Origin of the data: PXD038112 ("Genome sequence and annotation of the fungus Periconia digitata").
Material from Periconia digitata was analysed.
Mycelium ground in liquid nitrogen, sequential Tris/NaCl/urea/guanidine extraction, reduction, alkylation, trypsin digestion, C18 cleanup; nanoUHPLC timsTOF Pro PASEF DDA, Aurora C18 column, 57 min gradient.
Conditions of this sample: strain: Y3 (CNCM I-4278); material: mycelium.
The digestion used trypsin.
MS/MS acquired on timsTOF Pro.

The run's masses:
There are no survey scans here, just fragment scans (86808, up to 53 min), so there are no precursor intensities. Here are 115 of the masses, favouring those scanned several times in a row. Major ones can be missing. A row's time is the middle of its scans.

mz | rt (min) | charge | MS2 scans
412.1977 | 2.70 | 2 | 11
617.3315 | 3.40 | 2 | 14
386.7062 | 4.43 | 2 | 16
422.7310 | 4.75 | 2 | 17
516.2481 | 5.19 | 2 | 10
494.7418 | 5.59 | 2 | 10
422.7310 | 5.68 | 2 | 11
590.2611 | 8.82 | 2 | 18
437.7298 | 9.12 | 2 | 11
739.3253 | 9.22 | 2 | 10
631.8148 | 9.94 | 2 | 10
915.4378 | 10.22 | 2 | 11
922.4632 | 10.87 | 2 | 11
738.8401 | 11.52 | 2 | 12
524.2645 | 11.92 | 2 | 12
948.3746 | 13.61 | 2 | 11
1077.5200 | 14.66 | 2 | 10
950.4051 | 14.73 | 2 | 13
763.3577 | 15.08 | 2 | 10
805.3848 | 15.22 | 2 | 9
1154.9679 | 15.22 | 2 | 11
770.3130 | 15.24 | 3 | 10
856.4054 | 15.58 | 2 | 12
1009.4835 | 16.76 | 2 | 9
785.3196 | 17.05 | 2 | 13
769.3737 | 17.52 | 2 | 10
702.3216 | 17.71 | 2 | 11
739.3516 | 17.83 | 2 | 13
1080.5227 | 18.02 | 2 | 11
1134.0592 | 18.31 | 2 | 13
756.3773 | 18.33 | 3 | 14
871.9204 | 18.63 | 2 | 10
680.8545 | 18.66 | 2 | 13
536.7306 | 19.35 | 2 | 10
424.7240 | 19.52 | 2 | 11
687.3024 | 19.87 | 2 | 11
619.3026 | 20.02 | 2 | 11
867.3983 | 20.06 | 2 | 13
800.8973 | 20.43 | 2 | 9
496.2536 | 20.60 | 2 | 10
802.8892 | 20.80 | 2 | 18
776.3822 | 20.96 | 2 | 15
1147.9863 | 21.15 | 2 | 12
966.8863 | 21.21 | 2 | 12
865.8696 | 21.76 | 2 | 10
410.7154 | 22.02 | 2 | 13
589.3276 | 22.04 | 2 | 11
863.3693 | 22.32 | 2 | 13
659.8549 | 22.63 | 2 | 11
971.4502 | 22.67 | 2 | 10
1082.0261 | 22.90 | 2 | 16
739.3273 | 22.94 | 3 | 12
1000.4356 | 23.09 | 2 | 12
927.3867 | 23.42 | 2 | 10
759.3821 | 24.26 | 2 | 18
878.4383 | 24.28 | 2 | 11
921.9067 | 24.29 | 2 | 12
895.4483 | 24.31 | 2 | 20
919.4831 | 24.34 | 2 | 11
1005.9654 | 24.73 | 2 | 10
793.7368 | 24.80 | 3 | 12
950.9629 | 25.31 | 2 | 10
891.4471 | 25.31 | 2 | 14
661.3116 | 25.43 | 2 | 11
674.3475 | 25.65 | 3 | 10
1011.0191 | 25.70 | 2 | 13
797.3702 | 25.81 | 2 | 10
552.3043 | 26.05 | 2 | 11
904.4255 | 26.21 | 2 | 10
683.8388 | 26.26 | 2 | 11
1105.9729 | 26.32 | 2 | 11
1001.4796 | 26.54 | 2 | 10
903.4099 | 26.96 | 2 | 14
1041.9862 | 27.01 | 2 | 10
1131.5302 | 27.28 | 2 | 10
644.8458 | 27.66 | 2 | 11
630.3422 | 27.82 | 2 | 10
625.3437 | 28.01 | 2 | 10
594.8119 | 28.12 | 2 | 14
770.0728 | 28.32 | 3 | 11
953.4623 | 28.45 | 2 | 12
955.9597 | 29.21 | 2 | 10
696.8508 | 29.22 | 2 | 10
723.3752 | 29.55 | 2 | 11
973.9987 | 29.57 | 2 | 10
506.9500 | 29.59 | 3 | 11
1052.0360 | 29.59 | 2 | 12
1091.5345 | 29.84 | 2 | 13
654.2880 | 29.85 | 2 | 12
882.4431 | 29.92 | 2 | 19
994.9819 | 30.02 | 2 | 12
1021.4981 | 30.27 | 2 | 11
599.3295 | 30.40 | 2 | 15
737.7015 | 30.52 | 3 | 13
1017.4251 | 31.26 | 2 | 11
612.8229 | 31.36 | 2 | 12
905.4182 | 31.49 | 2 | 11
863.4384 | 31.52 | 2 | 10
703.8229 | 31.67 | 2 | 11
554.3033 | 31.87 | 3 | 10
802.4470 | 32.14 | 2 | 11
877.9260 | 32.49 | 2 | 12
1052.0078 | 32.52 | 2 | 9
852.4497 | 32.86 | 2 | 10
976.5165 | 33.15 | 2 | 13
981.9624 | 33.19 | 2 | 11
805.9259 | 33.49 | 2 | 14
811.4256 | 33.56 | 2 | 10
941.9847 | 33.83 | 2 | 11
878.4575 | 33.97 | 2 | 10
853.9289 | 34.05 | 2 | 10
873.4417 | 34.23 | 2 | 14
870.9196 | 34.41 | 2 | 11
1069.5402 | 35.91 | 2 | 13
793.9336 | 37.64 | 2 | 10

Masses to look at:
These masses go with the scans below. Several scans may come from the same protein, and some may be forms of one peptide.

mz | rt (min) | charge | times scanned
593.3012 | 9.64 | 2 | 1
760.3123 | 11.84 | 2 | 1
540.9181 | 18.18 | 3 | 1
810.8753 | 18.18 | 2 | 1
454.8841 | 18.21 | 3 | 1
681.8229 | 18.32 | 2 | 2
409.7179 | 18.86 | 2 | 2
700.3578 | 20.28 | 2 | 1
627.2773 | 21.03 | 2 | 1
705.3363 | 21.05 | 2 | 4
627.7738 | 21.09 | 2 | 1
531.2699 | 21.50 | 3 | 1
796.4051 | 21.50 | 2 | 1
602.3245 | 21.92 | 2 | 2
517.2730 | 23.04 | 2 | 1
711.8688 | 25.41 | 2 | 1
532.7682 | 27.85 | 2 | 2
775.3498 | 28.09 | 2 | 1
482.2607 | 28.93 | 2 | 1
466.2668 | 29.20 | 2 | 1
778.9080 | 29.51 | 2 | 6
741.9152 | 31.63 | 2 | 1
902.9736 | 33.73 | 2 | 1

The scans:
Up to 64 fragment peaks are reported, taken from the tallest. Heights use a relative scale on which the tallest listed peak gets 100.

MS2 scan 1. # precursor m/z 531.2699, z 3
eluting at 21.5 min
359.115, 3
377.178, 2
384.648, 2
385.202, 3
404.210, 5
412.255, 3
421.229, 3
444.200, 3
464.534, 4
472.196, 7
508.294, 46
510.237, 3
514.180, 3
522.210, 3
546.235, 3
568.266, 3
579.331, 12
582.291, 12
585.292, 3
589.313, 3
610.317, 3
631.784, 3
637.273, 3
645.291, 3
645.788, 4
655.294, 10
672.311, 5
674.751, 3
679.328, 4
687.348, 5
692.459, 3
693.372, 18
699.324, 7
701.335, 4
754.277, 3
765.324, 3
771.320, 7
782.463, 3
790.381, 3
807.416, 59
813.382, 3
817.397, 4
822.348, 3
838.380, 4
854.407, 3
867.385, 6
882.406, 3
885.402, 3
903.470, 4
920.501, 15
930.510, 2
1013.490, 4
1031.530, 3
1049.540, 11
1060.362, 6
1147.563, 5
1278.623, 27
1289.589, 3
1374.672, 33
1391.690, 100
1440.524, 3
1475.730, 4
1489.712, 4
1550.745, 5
Explained peaks:
359.12: int. DNE
404.21: y7(2+)
472.20: int. LDNE
508.29: y4
579.33: y5
582.29: y10(2+)
655.29: b6-NH3
672.31: b6
687.35: y12-H2O(2+)
693.37: y6
790.38: y7-NH3
807.42: y7
882.41: b8-NH3
903.47: y8-NH3
920.50: y8
1013.49: b9
1031.53: y9-H2O
1049.54: y9
1278.62: y11
1374.67: y12-NH3
1391.69: y12
Rank 1: TVLDNELNNAPVHR
Reliability: confident, 99%
From: Phospholipid-transporting ATPase (PDIGIT_LOCUS1489, A0A9W4U3B6)

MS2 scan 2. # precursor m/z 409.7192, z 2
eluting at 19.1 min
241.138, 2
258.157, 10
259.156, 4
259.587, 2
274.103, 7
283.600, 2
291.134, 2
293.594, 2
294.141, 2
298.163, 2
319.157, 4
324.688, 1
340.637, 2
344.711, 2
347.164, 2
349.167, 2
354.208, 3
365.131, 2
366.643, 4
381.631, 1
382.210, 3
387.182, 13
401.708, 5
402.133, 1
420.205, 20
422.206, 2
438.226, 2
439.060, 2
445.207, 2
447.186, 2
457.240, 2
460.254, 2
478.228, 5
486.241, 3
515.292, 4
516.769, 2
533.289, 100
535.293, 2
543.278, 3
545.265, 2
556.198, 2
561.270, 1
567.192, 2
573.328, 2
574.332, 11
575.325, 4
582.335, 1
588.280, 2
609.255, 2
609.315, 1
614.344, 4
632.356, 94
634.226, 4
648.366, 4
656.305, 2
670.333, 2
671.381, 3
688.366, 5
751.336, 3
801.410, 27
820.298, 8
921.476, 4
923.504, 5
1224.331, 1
Explained peaks:
258.16: a2
274.10: int. TGD
319.16: y3
420.21: y4
515.29: y5-H2O
533.29: y5
614.34: y6-H2O
632.36: y6
Rank 1: WVLTGDK
Reliability: probable, 95%
From: Phospholipid-transporting ATPase (PDIGIT_LOCUS1489, A0A9W4U3B6)

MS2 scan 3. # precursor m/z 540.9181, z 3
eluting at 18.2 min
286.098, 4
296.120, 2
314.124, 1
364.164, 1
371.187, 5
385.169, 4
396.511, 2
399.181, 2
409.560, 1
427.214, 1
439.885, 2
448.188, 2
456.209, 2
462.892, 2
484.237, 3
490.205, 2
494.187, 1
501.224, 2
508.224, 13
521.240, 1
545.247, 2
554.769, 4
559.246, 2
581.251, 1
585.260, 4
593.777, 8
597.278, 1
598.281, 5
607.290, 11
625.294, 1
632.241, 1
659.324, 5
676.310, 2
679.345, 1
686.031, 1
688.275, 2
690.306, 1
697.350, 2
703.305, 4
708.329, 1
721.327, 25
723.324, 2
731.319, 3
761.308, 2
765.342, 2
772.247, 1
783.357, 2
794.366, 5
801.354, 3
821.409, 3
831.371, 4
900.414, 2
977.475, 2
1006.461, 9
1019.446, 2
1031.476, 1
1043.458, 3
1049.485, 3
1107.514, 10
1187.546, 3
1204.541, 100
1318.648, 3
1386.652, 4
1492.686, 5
Explained peaks:
286.10: b3-H2O
385.17: int. PTDA
399.18: b4-H2O
427.21: int. LPTD
439.89: y13(3+)
484.24: int. PTDAV
490.21: y5-H2O
508.22: y5
545.25: y11-H2O(2+)
593.78: y12-H2O(2+)
597.28: b6-H2O
598.28: int. PTDAVN
607.29: y6
659.32: y13(2+)
721.33: y7
783.36: b8-H2O
801.35: b8
900.41: b9
1006.46: y10
1107.51: y11
1187.55: y12-NH3
1204.54: y12
1386.65: y14-H2O
Rank 1: ESSLPTDAVNVGGHTH
Reliability: probable, 90%
From: Phospholipid-transporting ATPase (PDIGIT_LOCUS1489, A0A9W4U3B6)

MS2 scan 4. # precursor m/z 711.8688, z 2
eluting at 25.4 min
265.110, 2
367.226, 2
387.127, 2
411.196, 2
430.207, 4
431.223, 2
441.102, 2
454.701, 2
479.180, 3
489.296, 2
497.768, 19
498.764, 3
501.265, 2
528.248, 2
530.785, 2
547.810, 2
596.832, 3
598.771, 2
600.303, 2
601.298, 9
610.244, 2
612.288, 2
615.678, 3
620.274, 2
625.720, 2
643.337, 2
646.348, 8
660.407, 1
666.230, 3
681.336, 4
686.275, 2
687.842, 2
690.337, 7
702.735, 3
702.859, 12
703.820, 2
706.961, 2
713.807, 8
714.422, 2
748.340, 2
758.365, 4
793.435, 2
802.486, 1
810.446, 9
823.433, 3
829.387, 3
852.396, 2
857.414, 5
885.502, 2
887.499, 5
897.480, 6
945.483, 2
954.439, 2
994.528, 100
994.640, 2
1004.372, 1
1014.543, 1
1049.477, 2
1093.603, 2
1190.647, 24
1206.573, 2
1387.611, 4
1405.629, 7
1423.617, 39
Explained peaks:
497.77: y10(2+)
600.30: y6
646.35: y13(2+)
702.86: p-H2O(2+)
810.45: y8
823.43: b8
897.48: y9
994.53: y10
1093.60: y11
1190.65: y12
Rank 1: MTPVPSPLPGSSPR
Reliability: confident, 99%
From: Phospholipid-transporting ATPase (PDIGIT_LOCUS1489, A0A9W4U3B6)

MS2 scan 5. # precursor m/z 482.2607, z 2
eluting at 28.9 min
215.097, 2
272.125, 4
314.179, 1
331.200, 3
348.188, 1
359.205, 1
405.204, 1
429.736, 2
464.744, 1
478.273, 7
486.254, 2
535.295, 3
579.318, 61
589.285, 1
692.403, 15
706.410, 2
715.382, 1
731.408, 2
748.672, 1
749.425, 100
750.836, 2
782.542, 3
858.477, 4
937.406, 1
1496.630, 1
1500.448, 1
Explained peaks:
215.10: b2
272.13: b3
314.18: y3-NH3
331.20: y3
348.19: int. TFV
478.27: y4
486.25: b5
579.32: y5
692.40: y6
731.41: y7-H2O
749.43: y7
Rank 1: DVGITFVGR
Reliability: confident, 99%
From: Phospholipid-transporting ATPase (PDIGIT_LOCUS1489, A0A9W4U3B6)

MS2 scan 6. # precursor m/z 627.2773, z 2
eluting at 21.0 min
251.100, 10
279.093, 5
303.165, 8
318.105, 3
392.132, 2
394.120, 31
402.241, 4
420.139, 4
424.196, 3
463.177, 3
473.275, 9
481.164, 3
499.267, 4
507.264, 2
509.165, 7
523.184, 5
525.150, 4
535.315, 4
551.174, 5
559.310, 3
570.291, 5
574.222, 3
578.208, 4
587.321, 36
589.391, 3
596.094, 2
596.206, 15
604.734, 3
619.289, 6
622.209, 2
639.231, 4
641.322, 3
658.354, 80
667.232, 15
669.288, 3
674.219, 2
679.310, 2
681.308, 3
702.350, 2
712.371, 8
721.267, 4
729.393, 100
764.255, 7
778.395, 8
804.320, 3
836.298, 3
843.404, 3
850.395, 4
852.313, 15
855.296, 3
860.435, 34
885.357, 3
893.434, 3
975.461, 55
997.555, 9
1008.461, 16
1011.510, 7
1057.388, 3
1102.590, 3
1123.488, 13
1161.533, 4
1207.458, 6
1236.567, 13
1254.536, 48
Explained peaks:
251.10: a2
279.09: b2
394.12: b3
402.24: y4
473.28: y5
525.15: b4
570.29: y6-NH3
587.32: y6
596.21: b5
641.32: y7-NH3
658.35: y7
667.23: b6
712.37: y8-NH3
729.39: y8
764.26: b7-NH3
843.40: y9-NH3
852.31: b8
860.44: y9
975.46: y10
Rank 1: DYDMAANAVAGR
Reliability: confident, 99%
From: Phospholipid-transporting ATPase (PDIGIT_LOCUS1489, A0A9W4U3B6)

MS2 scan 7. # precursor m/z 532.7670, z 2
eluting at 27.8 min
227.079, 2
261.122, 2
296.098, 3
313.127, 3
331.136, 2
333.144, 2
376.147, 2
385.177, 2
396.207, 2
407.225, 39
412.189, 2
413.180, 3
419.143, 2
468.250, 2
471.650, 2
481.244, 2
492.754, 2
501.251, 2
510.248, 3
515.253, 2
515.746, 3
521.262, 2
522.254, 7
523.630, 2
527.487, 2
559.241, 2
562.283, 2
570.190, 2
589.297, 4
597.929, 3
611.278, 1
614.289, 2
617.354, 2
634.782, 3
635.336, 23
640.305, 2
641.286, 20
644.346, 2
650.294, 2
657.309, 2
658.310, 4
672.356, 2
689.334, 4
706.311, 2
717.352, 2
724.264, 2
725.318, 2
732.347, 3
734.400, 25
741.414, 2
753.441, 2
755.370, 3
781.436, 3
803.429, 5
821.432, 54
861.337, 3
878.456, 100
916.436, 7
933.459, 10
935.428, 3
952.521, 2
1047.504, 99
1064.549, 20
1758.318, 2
Explained peaks:
261.12: int. PY
313.13: b3-H2O
331.14: b3
376.15: int. DPY
407.23: y3
412.19: b4-H2O
522.25: y4
635.34: y5
640.31: b6-H2O
658.31: b6
734.40: y6
755.37: b7
803.43: y7-H2O
821.43: y7
878.46: y8
Rank 1: WGSVLDPYK
Reliability: confident, 99%
From: Phospholipid-transporting ATPase (PDIGIT_LOCUS1489, A0A9W4U3B6)

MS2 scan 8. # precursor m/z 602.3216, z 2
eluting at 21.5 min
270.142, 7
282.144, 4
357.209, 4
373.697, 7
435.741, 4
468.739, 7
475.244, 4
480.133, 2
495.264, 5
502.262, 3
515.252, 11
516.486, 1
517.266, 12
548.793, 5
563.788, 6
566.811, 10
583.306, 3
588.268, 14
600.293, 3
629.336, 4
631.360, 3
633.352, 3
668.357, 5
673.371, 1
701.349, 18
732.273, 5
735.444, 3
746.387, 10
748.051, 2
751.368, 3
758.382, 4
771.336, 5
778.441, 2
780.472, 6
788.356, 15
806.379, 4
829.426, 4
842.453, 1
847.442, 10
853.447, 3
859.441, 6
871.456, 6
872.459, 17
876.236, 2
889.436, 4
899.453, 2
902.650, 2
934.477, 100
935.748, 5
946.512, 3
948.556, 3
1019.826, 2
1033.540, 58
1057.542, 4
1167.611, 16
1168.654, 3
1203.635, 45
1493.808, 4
Explained peaks:
357.21: b4
373.70: y5(2+)
517.27: y8(2+)
566.81: y9(2+)
600.29: int. YHLW
746.39: y5
758.38: b7
829.43: y6-H2O
847.44: y6
853.45: b8-H2O
871.46: b8
934.48: y7
1033.54: y8
1057.54: b9
Rank 1: AVVSTYHLWK
Reliability: confident, 99%
From: Phospholipid-transporting ATPase (PDIGIT_LOCUS1489, A0A9W4U3B6)

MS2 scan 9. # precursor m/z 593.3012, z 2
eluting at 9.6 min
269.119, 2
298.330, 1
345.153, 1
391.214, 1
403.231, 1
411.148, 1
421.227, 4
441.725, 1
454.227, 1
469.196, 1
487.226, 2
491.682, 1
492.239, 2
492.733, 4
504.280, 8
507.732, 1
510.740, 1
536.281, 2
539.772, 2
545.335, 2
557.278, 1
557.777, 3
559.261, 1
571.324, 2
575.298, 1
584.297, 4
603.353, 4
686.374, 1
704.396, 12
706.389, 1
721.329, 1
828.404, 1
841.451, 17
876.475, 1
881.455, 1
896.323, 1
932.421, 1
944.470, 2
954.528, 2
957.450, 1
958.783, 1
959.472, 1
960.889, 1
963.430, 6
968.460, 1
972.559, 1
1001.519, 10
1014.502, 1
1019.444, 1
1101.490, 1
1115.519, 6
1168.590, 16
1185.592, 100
Explained peaks:
345.15: b3
421.23: y7(2+)
441.73: b8(2+)
492.24: y8-H2O(2+)
492.73: y8-NH3(2+)
504.28: y4
557.78: y9(2+)
584.30: p-H2O(2+)
603.35: y5
686.37: y6-H2O
704.40: y6
841.45: y7
1185.59: p
Rank 1: ALC[Carbamidomethyl]HTVVTER
Reliability: confident, 99%
From: Phospholipid-transporting ATPase (PDIGIT_LOCUS1489, A0A9W4U3B6)

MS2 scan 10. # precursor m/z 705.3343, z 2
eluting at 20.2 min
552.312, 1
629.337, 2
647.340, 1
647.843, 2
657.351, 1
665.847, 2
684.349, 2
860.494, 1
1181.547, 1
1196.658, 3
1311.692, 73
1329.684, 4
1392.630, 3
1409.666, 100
Explained peaks:
1181.55: y10
1196.66: y11-H3PO4
Rank 1: DIGVSRPS[Phospho]IETR
Reliability: unlikely, 25%
Also possible: DIGVS[Phospho]RPSIETR [unlikely, 20%]; DIGVSRPSIET[Phospho]R [unlikely, 10%]; other [possible, 45%]
Too few site-determining ions to place the modification firmly.
From: Phospholipid-transporting ATPase (PDIGIT_LOCUS1489, A0A9W4U3B6), if the peptide is right

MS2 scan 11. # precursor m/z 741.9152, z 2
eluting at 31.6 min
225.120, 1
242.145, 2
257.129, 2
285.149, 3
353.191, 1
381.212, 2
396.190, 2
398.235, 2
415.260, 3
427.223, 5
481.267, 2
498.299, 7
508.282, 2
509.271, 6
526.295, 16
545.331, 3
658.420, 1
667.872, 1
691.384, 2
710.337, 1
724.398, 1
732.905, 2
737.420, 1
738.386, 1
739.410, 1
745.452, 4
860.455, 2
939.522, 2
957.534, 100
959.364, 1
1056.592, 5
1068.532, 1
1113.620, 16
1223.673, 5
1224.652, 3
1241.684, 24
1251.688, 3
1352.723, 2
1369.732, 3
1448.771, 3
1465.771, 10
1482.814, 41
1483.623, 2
Explained peaks:
225.12: b2-NH3
242.15: b2
427.22: b4
498.30: a5
508.28: b5-H2O
509.27: b5-NH3
526.30: b5
545.33: y5
658.42: y6
732.91: p-H2O(2+)
738.39: b7
745.45: y7
939.52: y9-H2O
957.53: y9
1056.59: y10
1113.62: y11
1223.67: y12-H2O
1224.65: y12-NH3
1241.68: y12
1251.69: b12
1352.72: y13-NH3
1369.73: y13
1482.81: p
Rank 1: LQQGVPDSISLLGR
Reliability: confident, 99%
From: Phospholipid-transporting ATPase (PDIGIT_LOCUS1489, A0A9W4U3B6)

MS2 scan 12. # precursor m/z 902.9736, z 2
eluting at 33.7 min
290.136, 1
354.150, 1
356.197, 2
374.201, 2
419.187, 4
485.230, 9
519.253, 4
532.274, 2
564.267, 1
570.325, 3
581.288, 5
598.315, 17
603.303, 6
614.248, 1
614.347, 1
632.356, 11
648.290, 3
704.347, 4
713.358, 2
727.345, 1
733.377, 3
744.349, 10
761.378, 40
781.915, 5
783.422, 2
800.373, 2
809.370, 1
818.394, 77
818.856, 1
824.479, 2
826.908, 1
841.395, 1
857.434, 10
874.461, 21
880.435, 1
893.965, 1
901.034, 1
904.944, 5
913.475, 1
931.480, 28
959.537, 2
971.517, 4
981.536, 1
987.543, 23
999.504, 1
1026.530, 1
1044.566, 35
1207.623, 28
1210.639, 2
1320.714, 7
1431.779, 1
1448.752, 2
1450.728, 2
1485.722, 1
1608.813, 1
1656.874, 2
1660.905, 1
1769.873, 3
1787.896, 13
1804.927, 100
Explained peaks:
419.19: y3
485.23: b4
519.25: int. NQLY
532.27: y4
570.33: a5
581.29: b5-NH3
598.32: b5
603.30: y5
704.35: y6
744.35: b6-NH3
761.38: b6
781.92: y14(2+)
800.37: y8-H2O
818.39: y8
857.43: b7-NH3
874.46: b7
893.97: p-H2O(2+)
913.48: y9-H2O
931.48: y9
987.54: b8
1044.57: b9
1207.62: y11
1320.71: y12
1448.75: y13
1804.93: p
Rank 1: IENQLYLIGGTAIEDR
Reliability: confident, 99%
From: Phospholipid-transporting ATPase (PDIGIT_LOCUS1489, A0A9W4U3B6)

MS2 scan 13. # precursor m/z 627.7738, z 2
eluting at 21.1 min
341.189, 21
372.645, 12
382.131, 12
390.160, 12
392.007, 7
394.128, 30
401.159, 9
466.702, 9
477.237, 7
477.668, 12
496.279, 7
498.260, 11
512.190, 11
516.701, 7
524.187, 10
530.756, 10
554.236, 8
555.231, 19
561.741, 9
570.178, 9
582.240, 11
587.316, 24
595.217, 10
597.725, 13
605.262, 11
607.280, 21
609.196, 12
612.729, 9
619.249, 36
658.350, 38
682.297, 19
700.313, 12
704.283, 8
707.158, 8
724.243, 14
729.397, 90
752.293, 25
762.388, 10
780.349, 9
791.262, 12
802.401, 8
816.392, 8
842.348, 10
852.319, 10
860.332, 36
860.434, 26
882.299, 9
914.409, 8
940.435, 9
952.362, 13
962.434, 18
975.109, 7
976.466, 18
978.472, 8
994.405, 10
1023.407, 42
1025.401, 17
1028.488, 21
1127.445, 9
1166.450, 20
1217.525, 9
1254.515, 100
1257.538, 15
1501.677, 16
Explained peaks:
394.13: b3
587.32: y6
658.35: y7
729.40: y8
852.32: b8
860.43: y9
Rank 1: DYDMAANAVAGR via the M+1 peak
Reliability: likely, 75%
Also possible: other [unlikely, 25%]
From: Phospholipid-transporting ATPase (PDIGIT_LOCUS1489, A0A9W4U3B6), if the peptide is right

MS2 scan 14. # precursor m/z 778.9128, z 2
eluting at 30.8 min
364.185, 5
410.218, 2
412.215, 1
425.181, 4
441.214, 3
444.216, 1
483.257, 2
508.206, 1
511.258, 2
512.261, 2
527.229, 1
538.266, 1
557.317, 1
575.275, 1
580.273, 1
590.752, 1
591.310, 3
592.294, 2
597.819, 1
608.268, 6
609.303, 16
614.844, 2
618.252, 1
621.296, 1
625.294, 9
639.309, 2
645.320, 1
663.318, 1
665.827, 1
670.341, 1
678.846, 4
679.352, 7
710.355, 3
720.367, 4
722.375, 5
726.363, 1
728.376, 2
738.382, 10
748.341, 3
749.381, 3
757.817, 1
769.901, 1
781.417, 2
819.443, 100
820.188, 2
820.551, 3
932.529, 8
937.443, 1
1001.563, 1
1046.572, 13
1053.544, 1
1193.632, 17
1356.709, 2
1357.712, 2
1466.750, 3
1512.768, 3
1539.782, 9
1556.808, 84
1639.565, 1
Explained peaks:
364.19: b3
425.18: int. YFN
441.21: y3
483.26: a4
511.26: b4
512.26: y4
538.27: int. YFNI
591.31: y5-H2O
592.29: y5-NH3
608.27: b5-NH3
609.30: y5
625.29: b5
670.34: y11-NH3(2+)
678.85: y11(2+)
720.37: b6-H2O
738.38: b6
769.90: p-H2O(2+)
819.44: y7
932.53: y8
1046.57: y9
1193.63: y10
1356.71: y11
1357.71: y11 iso1
1556.81: p
Rank 1: TVYFNIPLPAHER
Reliability: confident, 99%
From: Phospholipid-transporting ATPase (PDIGIT_LOCUS1489, A0A9W4U3B6)

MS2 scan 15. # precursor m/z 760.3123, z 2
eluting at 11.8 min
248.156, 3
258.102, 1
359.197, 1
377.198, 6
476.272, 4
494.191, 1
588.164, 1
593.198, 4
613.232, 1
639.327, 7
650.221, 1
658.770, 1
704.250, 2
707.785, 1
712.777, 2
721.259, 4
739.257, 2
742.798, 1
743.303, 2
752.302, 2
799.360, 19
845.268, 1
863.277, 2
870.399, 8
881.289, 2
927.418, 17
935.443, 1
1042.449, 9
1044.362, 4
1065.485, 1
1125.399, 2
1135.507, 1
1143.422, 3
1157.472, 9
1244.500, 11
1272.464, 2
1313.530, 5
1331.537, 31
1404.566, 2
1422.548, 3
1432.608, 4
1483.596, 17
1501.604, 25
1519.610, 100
Explained peaks:
248.16: y2
258.10: b3-H2O
359.20: y3-H2O
377.20: y3
476.27: y4
593.20: b6
639.33: y5
650.22: b7
707.79: y13-H2O(2+)
721.26: b8
799.36: y6
863.28: b9-H2O
870.40: y7
881.29: b9
927.42: y8
1042.45: y9
1044.36: b10
1125.40: b11-H2O
1143.42: b11
1157.47: y10
1244.50: y11
1272.46: b12
1313.53: y12-H2O
1331.54: y12
1519.61: p
Rank 1: STSSDDGAC[Carbamidomethyl]YVETK
Reliability: confident, 99%
From: Phospholipid-transporting ATPase (PDIGIT_LOCUS1489, A0A9W4U3B6)

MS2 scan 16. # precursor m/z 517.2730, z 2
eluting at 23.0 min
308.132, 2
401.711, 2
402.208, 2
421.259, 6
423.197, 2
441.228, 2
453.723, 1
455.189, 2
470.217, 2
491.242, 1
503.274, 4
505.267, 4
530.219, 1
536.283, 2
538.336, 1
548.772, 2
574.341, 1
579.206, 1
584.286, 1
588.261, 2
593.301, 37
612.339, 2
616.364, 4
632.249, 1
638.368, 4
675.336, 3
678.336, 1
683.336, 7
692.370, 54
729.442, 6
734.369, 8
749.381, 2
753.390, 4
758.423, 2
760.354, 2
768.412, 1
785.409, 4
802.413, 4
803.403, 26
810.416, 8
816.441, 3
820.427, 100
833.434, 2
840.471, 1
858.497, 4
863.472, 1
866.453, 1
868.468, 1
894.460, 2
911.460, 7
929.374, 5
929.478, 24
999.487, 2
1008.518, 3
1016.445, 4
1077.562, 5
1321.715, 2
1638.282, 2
Explained peaks:
401.71: y7-H2O(2+)
402.21: y7-NH3(2+)
421.26: y3
536.28: y4
593.30: y5
675.34: y6-NH3
692.37: y6
760.35: b7
802.41: y7-H2O
803.40: y7-NH3
820.43: y7
Rank 1: NVQVGDFVR
Reliability: confident, 99%
From: Phospholipid-transporting ATPase (PDIGIT_LOCUS1489, A0A9W4U3B6)

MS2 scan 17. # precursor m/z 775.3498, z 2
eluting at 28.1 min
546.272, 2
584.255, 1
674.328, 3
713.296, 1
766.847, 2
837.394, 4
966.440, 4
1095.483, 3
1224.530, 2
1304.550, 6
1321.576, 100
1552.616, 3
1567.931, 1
Explained peaks:
546.27: y4
584.26: b5
674.33: y5
713.30: b6
837.39: y6
966.44: y7
1095.48: y8
1224.53: y9
1304.55: y10-NH3
1321.58: y10
Rank 1: DIPEEEYQAWNR
Reliability: confident, 99%
From: Phospholipid-transporting ATPase (PDIGIT_LOCUS1489, A0A9W4U3B6)

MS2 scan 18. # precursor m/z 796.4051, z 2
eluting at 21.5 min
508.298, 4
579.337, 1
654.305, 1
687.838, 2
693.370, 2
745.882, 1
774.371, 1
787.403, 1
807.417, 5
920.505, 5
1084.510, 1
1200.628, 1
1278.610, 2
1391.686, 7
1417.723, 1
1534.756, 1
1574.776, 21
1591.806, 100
The same neutral mass as scan 1, at another charge and at about the same time. Shared peaks include that scan's y4, y5, y6, y7, y8, y11 and y12.
Explained peaks:
508.30: y4
579.34: y5
654.31: b6-H2O
687.84: y12-NH3(2+)
693.37: y6
745.88: y13(2+)
787.40: p-H2O(2+)
807.42: y7
920.51: y8
1084.51: b10
1278.61: y11
1391.69: y12
1417.72: b13
1591.81: p
Rank 1: TVLDNELNNAPVHR
Reliability: confident, 99%
From: Phospholipid-transporting ATPase (PDIGIT_LOCUS1489, A0A9W4U3B6)

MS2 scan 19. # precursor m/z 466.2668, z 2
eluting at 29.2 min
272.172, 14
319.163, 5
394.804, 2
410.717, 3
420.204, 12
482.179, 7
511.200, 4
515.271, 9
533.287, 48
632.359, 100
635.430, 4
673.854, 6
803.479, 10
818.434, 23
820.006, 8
Against scan 2, the neutral mass is about 113.10 Da heavier. Recurring here: scan 2's y3, y4, y5 and y6.
Explained peaks:
272.17: a2
319.16: y3
420.20: y4
515.27: y5-H2O
533.29: y5
632.36: y6
818.43: y7
Rank 1: LWVLTGDK
Reliability: confident, 99%
From: Phospholipid-transporting ATPase (PDIGIT_LOCUS1489, A0A9W4U3B6)

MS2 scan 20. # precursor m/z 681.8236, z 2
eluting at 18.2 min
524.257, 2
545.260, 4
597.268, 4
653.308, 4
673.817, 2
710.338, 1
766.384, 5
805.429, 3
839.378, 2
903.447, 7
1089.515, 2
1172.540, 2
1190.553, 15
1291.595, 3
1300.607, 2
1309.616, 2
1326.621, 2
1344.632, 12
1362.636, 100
Explained peaks:
524.26: y4
545.26: y9(2+)
597.27: b6
653.31: y5
710.34: b7
766.38: y6
839.38: b8
903.45: y7
1089.52: y9
1172.54: y10-H2O
1190.55: y10
1291.60: y11
1362.64: p
Rank 1: ATTGEHLEMFAR
Reliability: confident, 99%
From: Phospholipid-transporting ATPase (PDIGIT_LOCUS1489, A0A9W4U3B6)

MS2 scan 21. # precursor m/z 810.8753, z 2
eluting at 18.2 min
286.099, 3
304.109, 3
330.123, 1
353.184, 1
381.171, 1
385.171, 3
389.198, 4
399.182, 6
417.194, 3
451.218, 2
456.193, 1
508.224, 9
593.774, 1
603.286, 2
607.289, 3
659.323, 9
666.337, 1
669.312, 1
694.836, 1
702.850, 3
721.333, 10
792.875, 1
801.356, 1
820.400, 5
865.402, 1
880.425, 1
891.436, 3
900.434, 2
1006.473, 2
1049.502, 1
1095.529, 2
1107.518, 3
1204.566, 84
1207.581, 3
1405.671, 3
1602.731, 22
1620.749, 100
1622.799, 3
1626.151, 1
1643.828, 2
Same neutral mass as scan 3, at another charge and at about the same time. Recurring here: scan 3's b9, y5, y6, y7, y10, y11, y12 and y13(2+).
Explained peaks:
286.10: b3-H2O
304.11: b3
385.17: int. PTDA
389.20: a4
399.18: b4-H2O
417.19: b4
508.22: y5
593.77: y12-H2O(2+)
607.29: y6
659.32: y13(2+)
702.85: y14(2+)
721.33: y7
801.36: b8
820.40: y8
891.44: y9
900.43: b9
1006.47: y10
1095.53: b11-H2O
1107.52: y11
1204.57: y12
1620.75: p
Rank 1: ESSLPTDAVNVGGHTH
Reliability: confident, 99%
From: Phospholipid-transporting ATPase (PDIGIT_LOCUS1489, A0A9W4U3B6)

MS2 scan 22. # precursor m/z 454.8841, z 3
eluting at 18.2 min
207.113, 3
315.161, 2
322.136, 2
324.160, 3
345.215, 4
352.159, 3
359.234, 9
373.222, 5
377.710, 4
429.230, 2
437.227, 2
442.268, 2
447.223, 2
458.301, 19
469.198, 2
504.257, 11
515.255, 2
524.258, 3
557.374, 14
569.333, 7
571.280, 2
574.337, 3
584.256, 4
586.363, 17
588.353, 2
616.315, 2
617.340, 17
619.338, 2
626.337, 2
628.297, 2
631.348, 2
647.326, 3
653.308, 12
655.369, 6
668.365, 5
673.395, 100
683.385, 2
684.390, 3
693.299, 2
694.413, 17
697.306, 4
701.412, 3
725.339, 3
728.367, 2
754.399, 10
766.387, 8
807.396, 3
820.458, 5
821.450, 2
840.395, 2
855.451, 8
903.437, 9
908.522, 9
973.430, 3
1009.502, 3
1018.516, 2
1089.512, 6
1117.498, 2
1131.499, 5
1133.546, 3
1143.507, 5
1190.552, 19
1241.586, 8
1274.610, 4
The same neutral mass as scan 20, at another charge and at about the same time. Recurring here: scan 20's y4, y5, y6, y7, y9 and y10.
Explained peaks:
524.26: y4
653.31: y5
766.39: y6
903.44: y7
1089.51: y9
1117.50: b10
1190.55: y10
Rank 1: ATTGEHLEMFAR
Reliability: probable, 90%
From: Phospholipid-transporting ATPase (PDIGIT_LOCUS1489, A0A9W4U3B6)
Likely also present: QVNYTHLMPTR [z=3] - y4 504.26, y5 617.34, y6 754.40, y7 855.45

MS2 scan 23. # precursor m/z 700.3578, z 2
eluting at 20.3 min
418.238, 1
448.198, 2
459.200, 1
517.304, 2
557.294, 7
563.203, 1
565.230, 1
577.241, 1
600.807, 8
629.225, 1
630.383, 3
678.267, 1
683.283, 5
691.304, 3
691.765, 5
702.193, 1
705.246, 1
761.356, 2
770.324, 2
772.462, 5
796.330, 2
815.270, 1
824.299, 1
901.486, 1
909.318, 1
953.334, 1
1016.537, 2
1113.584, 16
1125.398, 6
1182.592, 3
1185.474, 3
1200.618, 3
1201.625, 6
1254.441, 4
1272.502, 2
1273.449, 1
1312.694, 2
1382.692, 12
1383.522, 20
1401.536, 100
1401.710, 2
Explained peaks:
418.24: y4
517.30: y5
557.29: y11(2+)
600.81: y12(2+)
630.38: y6
770.32: b8
772.46: y8
1016.54: y10
1113.58: y11
1182.59: y12-H2O
1200.62: y12
Rank 1: AQSPDEAALVATAR
Reliability: confident, 99%
From: Phospholipid-transporting ATPase (PDIGIT_LOCUS1489, A0A9W4U3B6)

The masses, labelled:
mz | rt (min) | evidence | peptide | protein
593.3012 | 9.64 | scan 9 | ALC[Carbamidomethyl]HTVVTER | Phospholipid-transporting ATPase (A0A9W4U3B6)
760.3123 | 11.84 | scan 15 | STSSDDGAC[Carbamidomethyl]YVETK | Phospholipid-transporting ATPase (A0A9W4U3B6)
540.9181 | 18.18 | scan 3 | ESSLPTDAVNVGGHTH | Phospholipid-transporting ATPase (A0A9W4U3B6)
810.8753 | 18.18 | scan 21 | ESSLPTDAVNVGGHTH | Phospholipid-transporting ATPase (A0A9W4U3B6)
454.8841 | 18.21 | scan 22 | ATTGEHLEMFAR | Phospholipid-transporting ATPase (A0A9W4U3B6)
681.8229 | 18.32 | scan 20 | ATTGEHLEMFAR | Phospholipid-transporting ATPase (A0A9W4U3B6)
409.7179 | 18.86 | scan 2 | WVLTGDK | Phospholipid-transporting ATPase (A0A9W4U3B6)
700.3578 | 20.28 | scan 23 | AQSPDEAALVATAR | Phospholipid-transporting ATPase (A0A9W4U3B6)
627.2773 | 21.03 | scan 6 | DYDMAANAVAGR | Phospholipid-transporting ATPase (A0A9W4U3B6)
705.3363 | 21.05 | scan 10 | DIGVSRPS[Phospho]IETR (only a guess) | Phospholipid-transporting ATPase (A0A9W4U3B6), if the peptide is right
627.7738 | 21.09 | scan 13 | DYDMAANAVAGR via the M+1 peak (uncertain) | Phospholipid-transporting ATPase (A0A9W4U3B6), if the peptide is right
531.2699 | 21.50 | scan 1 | TVLDNELNNAPVHR | Phospholipid-transporting ATPase (A0A9W4U3B6)
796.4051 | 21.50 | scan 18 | TVLDNELNNAPVHR | Phospholipid-transporting ATPase (A0A9W4U3B6)
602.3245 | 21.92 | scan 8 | AVVSTYHLWK | Phospholipid-transporting ATPase (A0A9W4U3B6)
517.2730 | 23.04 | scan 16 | NVQVGDFVR | Phospholipid-transporting ATPase (A0A9W4U3B6)
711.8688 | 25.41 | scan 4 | MTPVPSPLPGSSPR | Phospholipid-transporting ATPase (A0A9W4U3B6)
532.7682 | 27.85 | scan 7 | WGSVLDPYK | Phospholipid-transporting ATPase (A0A9W4U3B6)
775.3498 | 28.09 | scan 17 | DIPEEEYQAWNR | Phospholipid-transporting ATPase (A0A9W4U3B6)
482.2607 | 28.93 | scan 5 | DVGITFVGR | Phospholipid-transporting ATPase (A0A9W4U3B6)
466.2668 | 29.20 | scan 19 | LWVLTGDK | Phospholipid-transporting ATPase (A0A9W4U3B6)
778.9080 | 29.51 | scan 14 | TVYFNIPLPAHER | Phospholipid-transporting ATPase (A0A9W4U3B6)
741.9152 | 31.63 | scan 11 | LQQGVPDSISLLGR | Phospholipid-transporting ATPase (A0A9W4U3B6)
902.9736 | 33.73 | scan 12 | IENQLYLIGGTAIEDR | Phospholipid-transporting ATPase (A0A9W4U3B6)

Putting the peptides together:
- Scans 1, 2, 3, 4, 5, 6, 7, 8, 9, 11, 12, 14, 15, 16, 17, 18, 19, 20, 21, 22 and 23: 18 peptides of Phospholipid-transporting ATPase (PDIGIT_LOCUS1489, A0A9W4U3B6). These scans cover residues 89-101, 186-199, 226-235, 279-308, 327-335, 350-358, 373-386, 732-741, 753-775, 842-853, 865-888, 899-928 and 933-940 of its 1553 residues. Scans 10 and 13 may belong here too.